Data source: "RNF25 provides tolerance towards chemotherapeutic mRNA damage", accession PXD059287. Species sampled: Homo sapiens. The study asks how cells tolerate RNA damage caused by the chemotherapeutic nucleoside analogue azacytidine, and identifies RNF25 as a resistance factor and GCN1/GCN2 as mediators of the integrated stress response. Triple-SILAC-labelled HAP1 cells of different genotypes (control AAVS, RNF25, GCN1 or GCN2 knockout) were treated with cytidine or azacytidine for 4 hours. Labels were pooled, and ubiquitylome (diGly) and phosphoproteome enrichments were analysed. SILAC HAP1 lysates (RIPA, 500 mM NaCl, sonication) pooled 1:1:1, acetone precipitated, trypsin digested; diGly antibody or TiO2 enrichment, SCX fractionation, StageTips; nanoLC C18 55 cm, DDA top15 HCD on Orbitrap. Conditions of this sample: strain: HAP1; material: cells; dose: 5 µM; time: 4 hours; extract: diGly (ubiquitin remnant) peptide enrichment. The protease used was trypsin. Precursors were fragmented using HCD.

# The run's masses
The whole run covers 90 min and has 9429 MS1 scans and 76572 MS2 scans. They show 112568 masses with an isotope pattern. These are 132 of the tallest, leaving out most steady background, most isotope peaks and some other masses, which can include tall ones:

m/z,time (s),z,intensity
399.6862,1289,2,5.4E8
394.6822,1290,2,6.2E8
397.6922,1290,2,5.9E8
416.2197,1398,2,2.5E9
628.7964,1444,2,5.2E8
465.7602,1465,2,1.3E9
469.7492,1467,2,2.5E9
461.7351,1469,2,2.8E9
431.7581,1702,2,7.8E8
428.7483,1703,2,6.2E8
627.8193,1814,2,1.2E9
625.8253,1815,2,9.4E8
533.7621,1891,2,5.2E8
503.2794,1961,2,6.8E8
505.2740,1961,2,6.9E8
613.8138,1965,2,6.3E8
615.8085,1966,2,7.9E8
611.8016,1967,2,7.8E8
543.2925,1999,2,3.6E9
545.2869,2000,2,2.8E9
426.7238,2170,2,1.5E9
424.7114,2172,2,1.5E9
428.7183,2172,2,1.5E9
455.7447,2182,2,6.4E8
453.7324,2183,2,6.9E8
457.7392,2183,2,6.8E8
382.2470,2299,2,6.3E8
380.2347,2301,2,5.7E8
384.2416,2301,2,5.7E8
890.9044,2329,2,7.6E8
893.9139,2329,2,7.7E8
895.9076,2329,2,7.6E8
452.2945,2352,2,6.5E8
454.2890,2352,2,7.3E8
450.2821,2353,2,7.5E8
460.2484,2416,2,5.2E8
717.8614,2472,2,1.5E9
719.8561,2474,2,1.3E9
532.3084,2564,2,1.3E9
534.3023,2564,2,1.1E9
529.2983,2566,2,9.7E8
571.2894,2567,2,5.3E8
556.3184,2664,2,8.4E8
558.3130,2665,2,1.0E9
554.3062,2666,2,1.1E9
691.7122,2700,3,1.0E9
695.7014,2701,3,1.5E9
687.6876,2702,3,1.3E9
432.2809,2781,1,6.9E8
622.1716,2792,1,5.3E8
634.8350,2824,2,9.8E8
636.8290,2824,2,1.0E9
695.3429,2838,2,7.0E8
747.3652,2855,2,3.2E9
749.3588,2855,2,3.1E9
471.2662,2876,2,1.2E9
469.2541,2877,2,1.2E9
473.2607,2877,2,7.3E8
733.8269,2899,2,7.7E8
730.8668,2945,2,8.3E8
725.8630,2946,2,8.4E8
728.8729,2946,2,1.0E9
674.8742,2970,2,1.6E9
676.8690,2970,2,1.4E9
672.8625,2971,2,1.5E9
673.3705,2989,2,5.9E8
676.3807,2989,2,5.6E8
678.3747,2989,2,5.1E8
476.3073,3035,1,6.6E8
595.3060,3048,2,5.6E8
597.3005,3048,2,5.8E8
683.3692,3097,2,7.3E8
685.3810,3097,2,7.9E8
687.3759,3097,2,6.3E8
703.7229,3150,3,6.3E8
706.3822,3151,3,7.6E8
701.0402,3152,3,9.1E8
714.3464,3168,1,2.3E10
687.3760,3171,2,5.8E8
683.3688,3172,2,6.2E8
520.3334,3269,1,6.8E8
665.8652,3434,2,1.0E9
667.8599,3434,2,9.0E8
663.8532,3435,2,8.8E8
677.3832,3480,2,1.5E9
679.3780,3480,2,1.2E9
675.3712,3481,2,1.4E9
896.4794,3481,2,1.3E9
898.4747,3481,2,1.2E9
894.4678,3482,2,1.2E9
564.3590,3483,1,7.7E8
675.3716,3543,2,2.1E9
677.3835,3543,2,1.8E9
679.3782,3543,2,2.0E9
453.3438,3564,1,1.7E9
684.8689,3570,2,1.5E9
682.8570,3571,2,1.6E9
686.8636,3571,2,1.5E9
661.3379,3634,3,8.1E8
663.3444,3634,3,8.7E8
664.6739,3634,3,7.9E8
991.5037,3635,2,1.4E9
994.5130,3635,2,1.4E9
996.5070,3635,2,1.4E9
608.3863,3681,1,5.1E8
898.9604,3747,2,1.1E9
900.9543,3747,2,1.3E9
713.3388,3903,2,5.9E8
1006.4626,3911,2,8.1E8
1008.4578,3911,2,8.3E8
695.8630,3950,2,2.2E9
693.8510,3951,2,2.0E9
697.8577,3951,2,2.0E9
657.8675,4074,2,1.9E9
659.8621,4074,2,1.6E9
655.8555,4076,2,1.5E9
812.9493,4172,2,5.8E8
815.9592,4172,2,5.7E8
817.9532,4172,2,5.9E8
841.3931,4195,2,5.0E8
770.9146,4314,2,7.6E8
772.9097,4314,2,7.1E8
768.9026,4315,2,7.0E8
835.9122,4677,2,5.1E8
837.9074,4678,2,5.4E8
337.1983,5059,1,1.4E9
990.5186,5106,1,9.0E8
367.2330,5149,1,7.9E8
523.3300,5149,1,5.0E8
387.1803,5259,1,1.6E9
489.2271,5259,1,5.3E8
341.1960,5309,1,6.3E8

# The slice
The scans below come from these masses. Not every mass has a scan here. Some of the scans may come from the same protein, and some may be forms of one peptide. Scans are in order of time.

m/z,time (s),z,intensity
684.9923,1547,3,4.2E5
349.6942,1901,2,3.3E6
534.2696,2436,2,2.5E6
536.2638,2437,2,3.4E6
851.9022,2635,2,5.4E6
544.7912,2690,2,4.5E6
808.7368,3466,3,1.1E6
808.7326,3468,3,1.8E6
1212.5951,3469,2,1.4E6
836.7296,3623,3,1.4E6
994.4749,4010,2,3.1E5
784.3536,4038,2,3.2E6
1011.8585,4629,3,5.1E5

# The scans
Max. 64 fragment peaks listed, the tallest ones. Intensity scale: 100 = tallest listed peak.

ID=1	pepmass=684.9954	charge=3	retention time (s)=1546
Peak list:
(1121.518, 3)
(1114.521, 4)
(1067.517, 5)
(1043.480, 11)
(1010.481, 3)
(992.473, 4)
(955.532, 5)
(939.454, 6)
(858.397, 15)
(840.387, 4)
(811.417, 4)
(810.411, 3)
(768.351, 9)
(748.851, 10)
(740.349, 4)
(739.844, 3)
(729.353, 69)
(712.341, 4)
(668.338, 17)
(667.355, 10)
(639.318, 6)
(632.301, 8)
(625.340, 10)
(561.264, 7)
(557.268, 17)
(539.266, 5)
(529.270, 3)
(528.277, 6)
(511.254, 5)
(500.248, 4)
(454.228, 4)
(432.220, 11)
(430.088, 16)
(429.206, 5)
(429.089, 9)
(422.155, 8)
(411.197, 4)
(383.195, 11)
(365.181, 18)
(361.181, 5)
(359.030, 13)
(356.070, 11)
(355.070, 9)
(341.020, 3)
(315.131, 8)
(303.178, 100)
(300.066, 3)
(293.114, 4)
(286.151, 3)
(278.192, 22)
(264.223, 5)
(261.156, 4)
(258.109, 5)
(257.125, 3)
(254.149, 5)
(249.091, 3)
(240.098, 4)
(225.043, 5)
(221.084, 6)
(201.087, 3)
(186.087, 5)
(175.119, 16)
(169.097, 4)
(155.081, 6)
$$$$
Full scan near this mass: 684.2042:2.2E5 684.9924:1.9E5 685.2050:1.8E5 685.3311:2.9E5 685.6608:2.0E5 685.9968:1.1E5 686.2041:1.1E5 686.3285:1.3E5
Fragment matches: 175.119: y1, 361.181: y3, 432.220: y4, 561.264: y5, 632.301: y6, 729.353: y7, 365.181: y7²⁺, 858.397: y8, 1043.480: y10, 1114.521: y11, 748.851: y15²⁺, 258.109: b3, 315.131: b4, 557.268: b5, 810.411: b8, 939.454: b9, 1010.481: b10, 1067.517: b11, 286.151: y2-H2O, 840.387: y8-H2O, 739.844: y15-H2O²⁺, 740.349: y15-NH3²⁺, 240.098: b3-H2O, 539.266: b5-H2O, 992.473: b10-H2O, 529.270: a5, 155.081: internal-PG, 169.097: internal-PA, 186.087: internal-GQ, 201.087: internal-AE, 254.149: internal-PGV, 257.125: internal-AGQ, 383.195: internal-PGVE, 454.228: internal-PGVEA, 500.248: internal-AEGK[GG], 511.254: internal-PGVEAG
First choice: GAEGK[GG]PGVEAGQEPAEAGER
Confidence in the match: 0.99

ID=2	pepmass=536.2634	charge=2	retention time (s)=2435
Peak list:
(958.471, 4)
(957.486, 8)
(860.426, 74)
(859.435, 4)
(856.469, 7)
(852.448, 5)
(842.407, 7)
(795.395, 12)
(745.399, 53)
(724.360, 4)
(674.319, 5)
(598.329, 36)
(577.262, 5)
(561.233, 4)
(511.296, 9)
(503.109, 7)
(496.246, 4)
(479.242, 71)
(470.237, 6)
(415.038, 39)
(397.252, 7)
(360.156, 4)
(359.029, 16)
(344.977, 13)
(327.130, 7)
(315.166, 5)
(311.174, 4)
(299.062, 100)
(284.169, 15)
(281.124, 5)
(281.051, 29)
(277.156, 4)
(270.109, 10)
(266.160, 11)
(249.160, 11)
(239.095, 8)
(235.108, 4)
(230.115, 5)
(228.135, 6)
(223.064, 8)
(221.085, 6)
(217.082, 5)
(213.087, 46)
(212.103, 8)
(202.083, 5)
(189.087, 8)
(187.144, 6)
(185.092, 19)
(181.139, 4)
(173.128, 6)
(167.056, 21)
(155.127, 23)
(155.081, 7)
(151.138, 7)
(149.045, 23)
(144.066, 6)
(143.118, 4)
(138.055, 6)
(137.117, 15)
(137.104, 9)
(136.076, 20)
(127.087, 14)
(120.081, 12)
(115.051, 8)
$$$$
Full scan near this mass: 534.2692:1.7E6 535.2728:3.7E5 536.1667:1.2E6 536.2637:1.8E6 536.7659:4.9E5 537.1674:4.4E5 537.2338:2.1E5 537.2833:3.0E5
Fragment matches: 155.127: y1, 284.169: y2, 397.252: y3, 511.296: y4, 598.329: y5, 745.399: y6, 860.426: y7, 957.486: y8, 479.242: y8²⁺, 115.051: b2, 212.103: b3, 327.130: b4, 561.233: b6, 137.117: y1-H2O, 266.160: y2-H2O, 842.407: y7-H2O, 470.237: y8-H2O²⁺, 270.109: internal-GPD, 315.166: internal-SNL, 360.156: internal-PDF, 674.319: internal-PDFSNL, 120.081: immonium F
First choice: GGPDFSNLEK[Label:13C(6)15N(2)]
Confidence in the match: 0.99

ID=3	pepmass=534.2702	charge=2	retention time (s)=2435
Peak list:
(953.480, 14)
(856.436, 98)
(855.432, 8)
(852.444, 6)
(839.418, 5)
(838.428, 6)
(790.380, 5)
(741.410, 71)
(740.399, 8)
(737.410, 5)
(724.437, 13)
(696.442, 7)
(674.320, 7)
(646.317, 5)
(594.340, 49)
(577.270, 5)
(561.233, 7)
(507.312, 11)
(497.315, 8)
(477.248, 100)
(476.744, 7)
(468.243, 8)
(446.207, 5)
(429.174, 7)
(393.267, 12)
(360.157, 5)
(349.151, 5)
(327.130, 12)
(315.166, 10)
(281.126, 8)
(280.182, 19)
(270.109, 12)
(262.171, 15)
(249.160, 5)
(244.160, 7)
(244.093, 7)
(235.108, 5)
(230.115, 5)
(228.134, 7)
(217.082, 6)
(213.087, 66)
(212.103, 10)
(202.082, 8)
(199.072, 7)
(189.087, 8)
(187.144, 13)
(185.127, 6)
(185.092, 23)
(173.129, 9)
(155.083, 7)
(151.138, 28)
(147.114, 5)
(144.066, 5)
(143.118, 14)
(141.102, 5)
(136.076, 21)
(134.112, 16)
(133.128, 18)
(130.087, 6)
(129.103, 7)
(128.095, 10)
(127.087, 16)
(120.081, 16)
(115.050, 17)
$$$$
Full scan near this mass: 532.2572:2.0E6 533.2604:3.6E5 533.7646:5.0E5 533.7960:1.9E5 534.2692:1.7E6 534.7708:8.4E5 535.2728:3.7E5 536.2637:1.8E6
Against scan 2, this peptide measures about 3.99 Da lighter. The peaks in common include scan 2's b2, b3, b4 and b6. Shifted by that mass: that scan's y1 to 151.138, y2 to 280.182, y3 to 393.267, y4 to 507.312, y5 to 594.340.
Fragment matches: 151.138: y1, 280.182: y2, 393.267: y3, 507.312: y4, 594.340: y5, 741.410: y6, 856.436: y7, 953.480: y8, 477.248: y8²⁺, 115.050: b2, 212.103: b3, 327.130: b4, 561.233: b6, 133.128: y1-H2O, 134.112: y1-NH3, 262.171: y2-H2O, 838.428: y7-H2O, 468.243: y8-H2O²⁺, 127.087: internal-GP-CO, 155.083: internal-GP, 185.092: internal-PD-CO, 202.082: internal-SN, 213.087: internal-PD, 228.134: internal-NL, 235.108: internal-FS, 270.109: internal-GPD, 315.166: internal-SNL, 349.151: internal-FSN, 360.157: internal-PDF, 674.320: internal-PDFSNL, 120.081: immonium F
First choice: GGPDFSNLEK[Label:2H(4)]
Confidence in the match: 0.99

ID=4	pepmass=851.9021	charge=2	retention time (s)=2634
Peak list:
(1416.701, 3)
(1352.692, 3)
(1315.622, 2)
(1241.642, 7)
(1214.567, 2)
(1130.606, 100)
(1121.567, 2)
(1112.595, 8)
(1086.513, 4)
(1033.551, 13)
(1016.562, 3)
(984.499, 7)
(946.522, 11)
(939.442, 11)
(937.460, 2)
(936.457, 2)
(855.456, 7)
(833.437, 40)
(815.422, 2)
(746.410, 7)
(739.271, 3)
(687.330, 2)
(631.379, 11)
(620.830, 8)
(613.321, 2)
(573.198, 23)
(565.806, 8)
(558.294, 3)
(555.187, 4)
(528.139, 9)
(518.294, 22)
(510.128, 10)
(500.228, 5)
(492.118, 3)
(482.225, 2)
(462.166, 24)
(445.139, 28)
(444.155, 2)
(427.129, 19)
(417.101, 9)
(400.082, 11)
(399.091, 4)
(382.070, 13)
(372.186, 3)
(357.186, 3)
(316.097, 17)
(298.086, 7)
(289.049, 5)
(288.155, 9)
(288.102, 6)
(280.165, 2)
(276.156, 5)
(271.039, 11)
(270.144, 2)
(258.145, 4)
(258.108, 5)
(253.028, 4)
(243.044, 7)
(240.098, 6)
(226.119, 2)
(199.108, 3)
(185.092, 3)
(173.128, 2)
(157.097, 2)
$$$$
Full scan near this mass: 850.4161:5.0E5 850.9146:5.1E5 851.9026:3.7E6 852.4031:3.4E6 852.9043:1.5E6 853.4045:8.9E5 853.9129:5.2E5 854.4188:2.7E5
Fragment matches: 276.156: y2, 518.294: y3, 631.379: y4, 746.410: y5, 833.437: y6, 946.522: y7, 1033.551: y8, 1130.606: y9, 565.806: y9²⁺, 316.097: b2, 445.139: b3, 573.198: b4, 258.145: y2-H2O, 815.422: y6-H2O, 1112.595: y9-H2O, 1241.642: y10-NH3, 620.830: y10-H2O²⁺, 298.086: b2-H2O, 427.129: b3-H2O, 555.187: b4-H2O, 739.271: b6-H2O, 288.102: a2, 157.097: internal-PS-CO, 185.092: internal-PS, 226.119: internal-QP, 240.098: internal-EQ-H2O, 258.108: internal-EQ, 270.144: internal-SIS-H2O, 288.155: internal-SIS, 372.186: internal-K[+114.0429]E, 613.321: internal-PSISDI
First choice: C[+125.0477]SEQPSISDIK[+114.0429]EK
Confidence in the match: 0.90

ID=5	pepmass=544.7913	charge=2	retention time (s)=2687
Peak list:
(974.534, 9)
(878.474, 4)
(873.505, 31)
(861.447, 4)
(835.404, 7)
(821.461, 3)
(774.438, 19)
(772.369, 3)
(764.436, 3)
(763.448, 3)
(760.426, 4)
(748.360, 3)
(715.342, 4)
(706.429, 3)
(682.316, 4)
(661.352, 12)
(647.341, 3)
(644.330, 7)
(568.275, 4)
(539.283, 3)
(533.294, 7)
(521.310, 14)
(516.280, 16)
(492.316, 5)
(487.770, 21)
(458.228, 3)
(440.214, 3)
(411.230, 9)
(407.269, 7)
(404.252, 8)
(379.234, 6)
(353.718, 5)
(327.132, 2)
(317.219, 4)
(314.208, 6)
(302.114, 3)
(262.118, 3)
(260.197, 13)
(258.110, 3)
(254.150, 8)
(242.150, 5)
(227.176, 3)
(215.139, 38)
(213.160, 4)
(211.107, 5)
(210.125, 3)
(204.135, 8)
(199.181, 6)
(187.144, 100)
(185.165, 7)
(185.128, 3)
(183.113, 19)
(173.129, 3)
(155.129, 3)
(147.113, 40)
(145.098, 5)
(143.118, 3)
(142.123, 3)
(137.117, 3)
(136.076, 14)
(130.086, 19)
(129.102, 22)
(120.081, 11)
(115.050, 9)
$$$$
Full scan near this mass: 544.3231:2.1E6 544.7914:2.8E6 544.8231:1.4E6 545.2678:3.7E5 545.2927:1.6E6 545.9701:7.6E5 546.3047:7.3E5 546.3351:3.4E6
Fragment matches: 147.113: y1, 260.197: y2, 407.269: y3, 521.310: y4, 763.448: y5, 878.474: y6, 211.107: b2, 568.275: b4, 682.316: b5, 129.102: y1-H2O, 130.086: y1-NH3, 861.447: y6-NH3, 183.113: a2, 120.081: immonium F
First choice: [Gln->pyro-Glu]-QVDK[GG]NFLK
Confidence in the match: 0.99

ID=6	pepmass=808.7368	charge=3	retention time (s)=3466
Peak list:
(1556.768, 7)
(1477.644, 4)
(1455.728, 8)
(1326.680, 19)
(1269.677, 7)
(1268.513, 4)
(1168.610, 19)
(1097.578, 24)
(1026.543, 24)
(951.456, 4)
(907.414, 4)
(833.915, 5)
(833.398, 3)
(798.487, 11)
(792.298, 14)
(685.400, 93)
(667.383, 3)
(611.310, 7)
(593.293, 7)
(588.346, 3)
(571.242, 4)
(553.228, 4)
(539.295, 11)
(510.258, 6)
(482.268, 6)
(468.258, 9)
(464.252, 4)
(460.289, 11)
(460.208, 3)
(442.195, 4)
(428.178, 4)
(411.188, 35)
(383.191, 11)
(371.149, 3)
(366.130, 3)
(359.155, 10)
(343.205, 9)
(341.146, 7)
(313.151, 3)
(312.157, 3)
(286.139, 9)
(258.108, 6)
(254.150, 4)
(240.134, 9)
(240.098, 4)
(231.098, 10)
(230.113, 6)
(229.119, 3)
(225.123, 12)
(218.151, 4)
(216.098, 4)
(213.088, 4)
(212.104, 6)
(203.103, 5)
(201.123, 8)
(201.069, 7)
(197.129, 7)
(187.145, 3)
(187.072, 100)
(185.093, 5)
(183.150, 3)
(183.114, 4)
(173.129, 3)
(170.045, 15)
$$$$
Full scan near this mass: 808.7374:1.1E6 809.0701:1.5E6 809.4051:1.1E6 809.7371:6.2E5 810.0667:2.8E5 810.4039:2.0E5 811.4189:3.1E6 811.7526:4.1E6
Fragment matches: 218.151: y2, 460.289: y3, 588.346: y4, 685.400: y5, 343.205: y5²⁺, 798.487: y6, 1026.543: y7, 1097.578: y8, 1168.610: y9, 1269.677: y10, 1326.680: y11, 1455.728: y12, 1556.768: y13, 225.123: b2, 411.188: b4, 510.258: b5, 611.310: b6, 201.123: y2-NH3, 833.915: y14-H2O²⁺, 593.293: b6-H2O, 951.456: b9-H2O, 197.129: a2, 254.150: a3, 383.191: a4, 187.072: internal-GE, 203.103: internal-TE-CO, 212.104: internal-QT-H2O, 213.088: internal-TE-H2O, 229.119: internal-EV, 230.113: internal-QT, 231.098: internal-TE, 240.098: internal-EQ-H2O, 258.108: internal-EQ, 286.139: internal-GEV, 341.146: internal-TEQ-H2O, 359.155: internal-TEQ, 460.208: internal-TEQT, 468.258: internal-PQK[+114.0429], 539.295: internal-PQK[+114.0429]A
First choice: [-17.0265]-QLGEVTEQTEGTAAC[+125.0477]IPQK[+114.0429]AK
Confidence in the match: 0.90

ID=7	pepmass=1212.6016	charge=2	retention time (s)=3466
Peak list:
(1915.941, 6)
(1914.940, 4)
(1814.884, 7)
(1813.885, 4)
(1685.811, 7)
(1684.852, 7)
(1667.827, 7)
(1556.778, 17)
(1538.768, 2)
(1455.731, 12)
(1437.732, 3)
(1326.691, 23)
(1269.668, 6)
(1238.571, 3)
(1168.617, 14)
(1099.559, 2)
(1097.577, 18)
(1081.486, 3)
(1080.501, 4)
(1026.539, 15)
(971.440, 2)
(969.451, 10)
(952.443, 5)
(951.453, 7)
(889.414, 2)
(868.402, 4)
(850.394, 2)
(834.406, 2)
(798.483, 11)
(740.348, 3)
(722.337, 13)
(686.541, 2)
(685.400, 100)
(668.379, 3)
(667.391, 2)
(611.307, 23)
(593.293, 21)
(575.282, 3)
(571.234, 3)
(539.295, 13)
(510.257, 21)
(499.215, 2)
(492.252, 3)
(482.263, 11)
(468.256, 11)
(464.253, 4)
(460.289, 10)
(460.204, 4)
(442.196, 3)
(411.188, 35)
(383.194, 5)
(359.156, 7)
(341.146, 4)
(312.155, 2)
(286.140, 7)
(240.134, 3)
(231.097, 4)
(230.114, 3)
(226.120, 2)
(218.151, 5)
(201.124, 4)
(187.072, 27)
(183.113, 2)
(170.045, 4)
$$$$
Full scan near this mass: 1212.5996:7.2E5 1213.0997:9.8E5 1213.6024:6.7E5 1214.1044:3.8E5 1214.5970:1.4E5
The same neutral mass as scan 6, at another charge and at about the same time. Recurring here: scan 6's y6, y7, y8, y9, y10, y11, y12 and y13.
Fragment matches: 218.151: y2, 460.289: y3, 685.400: y5, 798.483: y6, 1026.539: y7, 1097.577: y8, 1168.617: y9, 1269.668: y10, 1326.691: y11, 1455.731: y12, 1556.778: y13, 1684.852: y14, 1813.885: y15, 1914.940: y16, 411.188: b4, 510.257: b5, 611.307: b6, 740.348: b7, 868.402: b8, 969.451: b9, 201.124: y2-NH3, 668.379: y5-NH3, 1437.732: y12-H2O, 1538.768: y13-H2O, 1667.827: y14-NH3, 834.406: y14-NH3²⁺, 492.252: b5-H2O, 593.293: b6-H2O, 722.337: b7-H2O, 850.394: b8-H2O, 951.453: b9-H2O, 952.443: b9-NH3, 1080.501: b10-H2O, 1081.486: b10-NH3, 1238.571: b12-H2O, 383.194: a4, 482.263: a5, 187.072: internal-GE, 226.120: internal-PQ, 230.114: internal-QT, 231.097: internal-TE, 286.140: internal-GEV, 341.146: internal-TEQ-H2O, 359.156: internal-TEQ, 460.204: internal-TEQT, 468.256: internal-PQK[+114.0429], 539.295: internal-PQK[+114.0429]A, 1814.884: y15 13C, 1915.941: y16 13C
First choice: [-17.0265]-QLGEVTEQTEGTAAC[+125.0477]IPQK[+114.0429]AK
Confidence in the match: 0.90

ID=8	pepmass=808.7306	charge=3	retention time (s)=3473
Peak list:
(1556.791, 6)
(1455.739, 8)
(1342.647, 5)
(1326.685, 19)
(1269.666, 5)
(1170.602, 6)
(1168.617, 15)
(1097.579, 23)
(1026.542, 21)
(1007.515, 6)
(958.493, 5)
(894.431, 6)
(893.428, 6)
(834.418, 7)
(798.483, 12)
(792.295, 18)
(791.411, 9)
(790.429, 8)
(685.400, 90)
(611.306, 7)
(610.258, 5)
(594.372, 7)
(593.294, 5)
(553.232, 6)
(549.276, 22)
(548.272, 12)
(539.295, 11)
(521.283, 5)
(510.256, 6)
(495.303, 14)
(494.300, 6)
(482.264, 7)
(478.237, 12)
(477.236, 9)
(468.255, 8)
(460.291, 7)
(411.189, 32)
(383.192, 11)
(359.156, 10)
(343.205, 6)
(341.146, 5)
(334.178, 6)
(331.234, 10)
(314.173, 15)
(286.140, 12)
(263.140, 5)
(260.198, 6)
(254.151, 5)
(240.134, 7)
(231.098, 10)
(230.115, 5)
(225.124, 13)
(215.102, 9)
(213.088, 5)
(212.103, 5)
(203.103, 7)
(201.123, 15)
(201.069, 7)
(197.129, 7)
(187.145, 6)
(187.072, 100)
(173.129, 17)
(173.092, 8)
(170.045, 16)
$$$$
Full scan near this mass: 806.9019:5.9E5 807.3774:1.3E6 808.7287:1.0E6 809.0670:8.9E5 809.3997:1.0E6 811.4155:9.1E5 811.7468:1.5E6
Same precursor as scan 6 and at about the same time. Shared peaks include that scan's y6, y7, y8, y9, y10, y11, y12 and y13.
Fragment matches: 460.291: y3, 685.400: y5, 343.205: y5²⁺, 798.483: y6, 1026.542: y7, 1097.579: y8, 1168.617: y9, 1269.666: y10, 1326.685: y11, 1455.739: y12, 1556.791: y13, 225.124: b2, 411.189: b4, 510.256: b5, 611.306: b6, 201.123: y2-NH3, 593.294: b6-H2O, 197.129: a2, 254.151: a3, 383.192: a4, 482.264: a5, 173.092: internal-TA, 187.072: internal-GE, 203.103: internal-TE-CO, 212.103: internal-QT-H2O, 213.088: internal-TE-H2O, 230.115: internal-QT, 231.098: internal-TE, 286.140: internal-GEV, 341.146: internal-TEQ-H2O, 359.156: internal-TEQ, 468.255: internal-PQK[+114.0429], 539.295: internal-PQK[+114.0429]A
First choice: [-17.0265]-QLGEVTEQTEGTAAC[+125.0477]IPQK[+114.0429]AK
Confidence in the match: 0.85

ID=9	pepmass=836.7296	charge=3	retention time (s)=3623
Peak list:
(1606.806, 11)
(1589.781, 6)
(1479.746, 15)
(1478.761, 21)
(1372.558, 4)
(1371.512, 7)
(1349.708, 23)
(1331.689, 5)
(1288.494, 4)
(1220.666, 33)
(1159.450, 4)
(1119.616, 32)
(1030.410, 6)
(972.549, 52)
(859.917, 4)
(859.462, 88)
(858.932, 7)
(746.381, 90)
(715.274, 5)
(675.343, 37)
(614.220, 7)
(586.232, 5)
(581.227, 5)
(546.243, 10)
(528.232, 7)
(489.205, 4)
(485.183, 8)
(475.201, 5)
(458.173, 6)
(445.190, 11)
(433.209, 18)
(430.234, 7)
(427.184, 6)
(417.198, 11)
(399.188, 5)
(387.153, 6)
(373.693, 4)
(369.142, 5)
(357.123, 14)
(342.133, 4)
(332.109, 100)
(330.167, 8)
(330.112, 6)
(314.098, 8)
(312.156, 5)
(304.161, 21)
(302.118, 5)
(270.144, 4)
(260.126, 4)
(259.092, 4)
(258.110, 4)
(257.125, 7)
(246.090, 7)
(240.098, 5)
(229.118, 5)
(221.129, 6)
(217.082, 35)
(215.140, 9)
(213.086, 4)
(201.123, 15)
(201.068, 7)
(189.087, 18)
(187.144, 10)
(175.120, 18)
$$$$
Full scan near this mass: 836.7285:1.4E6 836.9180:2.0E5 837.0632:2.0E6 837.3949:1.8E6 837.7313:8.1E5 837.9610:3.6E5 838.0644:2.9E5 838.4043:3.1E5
Fragment matches: 175.120: y1, 304.161: y2, 433.209: y3, 675.343: y4, 746.381: y5, 373.693: y5²⁺, 859.462: y6, 430.234: y6²⁺, 972.549: y7, 1119.616: y8, 1220.666: y9, 1349.708: y10, 1478.761: y11, 1606.806: y12, 217.082: b2, 332.109: b3, 445.190: b4, 546.243: b5, 1030.410: b8, 1159.450: b9, 1288.494: b10, 1331.689: y10-H2O, 1589.781: y12-NH3, 858.932: y13-H2O²⁺, 314.098: b3-H2O, 427.184: b4-H2O, 528.232: b5-H2O, 189.087: a2, 417.198: a4, 187.144: internal-LT-CO, 201.123: internal-DL-CO, 215.140: internal-LT, 229.118: internal-DL, 240.098: internal-QE-H2O, 257.125: internal-QQ, 258.110: internal-QE, 259.092: internal-EE, 302.118: internal-TC[+125.0477]-CO, 312.156: internal-DLT-H2O, 330.112: internal-TC[+125.0477], 330.167: internal-DLT, 357.123: internal-C[+125.0477]Q, 369.142: internal-QEE-H2O, 387.153: internal-QEE, 458.173: internal-TC[+125.0477]Q, 485.183: internal-C[+125.0477]QQ, 586.232: internal-TC[+125.0477]QQ, 614.220: internal-C[+125.0477]QQE
First choice: TDDLTC[+125.0477]QQEETFLLAK[+114.0429]EER
Confidence in the match: 0.90

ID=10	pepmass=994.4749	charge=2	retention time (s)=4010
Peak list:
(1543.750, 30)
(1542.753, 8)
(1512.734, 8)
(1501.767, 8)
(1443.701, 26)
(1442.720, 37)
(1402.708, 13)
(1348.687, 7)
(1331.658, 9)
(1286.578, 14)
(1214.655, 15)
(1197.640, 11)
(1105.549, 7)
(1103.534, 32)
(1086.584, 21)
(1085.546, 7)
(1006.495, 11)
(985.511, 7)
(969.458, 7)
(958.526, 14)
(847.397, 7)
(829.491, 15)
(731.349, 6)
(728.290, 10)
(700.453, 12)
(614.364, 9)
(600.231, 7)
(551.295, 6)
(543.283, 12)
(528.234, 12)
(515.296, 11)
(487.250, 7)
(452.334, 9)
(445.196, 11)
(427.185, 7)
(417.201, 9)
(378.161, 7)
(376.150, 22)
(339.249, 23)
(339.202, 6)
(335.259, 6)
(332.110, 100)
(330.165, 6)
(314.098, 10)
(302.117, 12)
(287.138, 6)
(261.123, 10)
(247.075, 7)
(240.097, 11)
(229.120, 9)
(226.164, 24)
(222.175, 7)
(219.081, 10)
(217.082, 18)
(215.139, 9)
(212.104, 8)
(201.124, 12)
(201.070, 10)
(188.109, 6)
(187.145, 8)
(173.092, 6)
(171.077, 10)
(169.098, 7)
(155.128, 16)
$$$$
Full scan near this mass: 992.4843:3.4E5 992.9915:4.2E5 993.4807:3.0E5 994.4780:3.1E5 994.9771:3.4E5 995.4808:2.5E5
Compared with scan 9, the neutral mass is about 520.23 Da lighter. Shared peaks include that scan's b2, b3 and b4. Moved by the same mass: scan 9's y10 to 829.491 (y7 here), y11 to 958.526 (y8 here), y12 to 1086.584 (y9 here).
Fragment matches: 155.128: y1, 226.164: y2, 339.249: y3, 452.334: y4, 700.453: y6, 829.491: y7, 958.526: y8, 1086.584: y9, 1214.655: y10, 1442.720: y11, 1543.750: y12, 217.082: b2, 332.110: b3, 445.196: b4, 1197.640: y10-NH3, 314.098: b3-H2O, 427.185: b4-H2O, 528.234: b5-H2O, 417.201: a4, 187.145: internal-LT-CO, 201.124: internal-DL-CO, 215.139: internal-LT, 229.120: internal-DL, 330.165: internal-DLT
First choice: TDDLTC[+125.0477]QQEETFLLAK[+8.0142]
Confidence in the match: 0.90

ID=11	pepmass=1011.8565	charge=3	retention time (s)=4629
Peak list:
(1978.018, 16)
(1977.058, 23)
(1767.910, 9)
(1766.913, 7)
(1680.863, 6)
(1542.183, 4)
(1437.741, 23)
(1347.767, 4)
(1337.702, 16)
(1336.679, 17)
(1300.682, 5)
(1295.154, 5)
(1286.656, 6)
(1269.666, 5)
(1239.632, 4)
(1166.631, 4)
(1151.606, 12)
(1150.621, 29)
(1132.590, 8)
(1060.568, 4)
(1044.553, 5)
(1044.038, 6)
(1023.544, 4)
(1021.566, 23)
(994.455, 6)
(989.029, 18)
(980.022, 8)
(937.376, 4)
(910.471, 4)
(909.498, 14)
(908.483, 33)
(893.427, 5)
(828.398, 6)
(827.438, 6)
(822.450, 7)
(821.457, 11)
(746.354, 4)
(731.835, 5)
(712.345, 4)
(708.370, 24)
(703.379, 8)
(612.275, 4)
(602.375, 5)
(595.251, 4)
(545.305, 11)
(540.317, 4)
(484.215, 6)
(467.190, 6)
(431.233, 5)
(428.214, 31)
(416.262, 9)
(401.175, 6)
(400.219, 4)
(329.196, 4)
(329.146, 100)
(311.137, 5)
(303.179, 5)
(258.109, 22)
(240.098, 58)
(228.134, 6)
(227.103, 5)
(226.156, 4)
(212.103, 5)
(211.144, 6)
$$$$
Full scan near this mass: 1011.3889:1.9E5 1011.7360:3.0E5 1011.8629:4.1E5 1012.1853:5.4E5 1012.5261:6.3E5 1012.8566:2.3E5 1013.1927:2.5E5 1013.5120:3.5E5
Fragment matches: 303.179: y2, 416.262: y3, 545.305: y4, 708.370: y5, 821.457: y6, 908.483: y7, 1021.566: y8, 1150.621: y9, 1336.679: y10, 1437.741: y11, 1766.913: y13, 1977.058: y15, 989.029: y15²⁺, 1239.632: y20²⁺, 258.109: b2, 329.146: b3, 428.214: b4, 1132.590: y9-H2O, 980.022: y15-H2O²⁺, 1044.553: y16-NH3²⁺, 1295.154: y21-NH3²⁺, 240.098: b2-H2O, 311.137: b3-H2O, 400.219: a4, 211.144: internal-PL, 228.134: internal-VQ, 540.317: internal-PLSK[GG], 827.438: internal-PLSK[GG]TW, 1767.910: y13 13C
First choice: [Acetyl]-SQAVQTNGTQPLSK[GG]TWELSLYELQR
Confidence in the match: 0.90

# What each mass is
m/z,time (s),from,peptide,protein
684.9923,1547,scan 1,GAEGK[GG]PGVEAGQEPAEAGER,NBR1
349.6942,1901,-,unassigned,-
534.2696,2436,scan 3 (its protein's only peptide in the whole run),GGPDFSNLEK[Label:2H(4)],NUDCD2 (rests on one peptide)
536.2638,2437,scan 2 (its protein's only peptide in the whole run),GGPDFSNLEK[Label:13C(6)15N(2)],NUDCD2 (rests on one peptide)
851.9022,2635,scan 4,C[+125.0477]SEQPSISDIK[+114.0429]EK,HLTF
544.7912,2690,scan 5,[Gln->pyro-Glu]-QVDK[GG]NFLK,NBR1
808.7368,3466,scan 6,[-17.0265]-QLGEVTEQTEGTAAC[+125.0477]IPQK[+114.0429]AK,NBR1
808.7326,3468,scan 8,[-17.0265]-QLGEVTEQTEGTAAC[+125.0477]IPQK[+114.0429]AK,NBR1
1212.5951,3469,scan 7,[-17.0265]-QLGEVTEQTEGTAAC[+125.0477]IPQK[+114.0429]AK,NBR1
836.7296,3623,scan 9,TDDLTC[+125.0477]QQEETFLLAK[+114.0429]EER,NBR1
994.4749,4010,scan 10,TDDLTC[+125.0477]QQEETFLLAK[+8.0142],NBR1
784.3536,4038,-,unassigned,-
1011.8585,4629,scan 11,[Acetyl]-SQAVQTNGTQPLSK[GG]TWELSLYELQR,RNF2

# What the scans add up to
- Scans 1, 5, 6, 7, 8, 9 and 10: 5 peptides of Next to BRCA1 gene 1 protein (NBR1, Q14596). These scans cover residues 292-299, 500-539 and 763-782 of its 966 residues.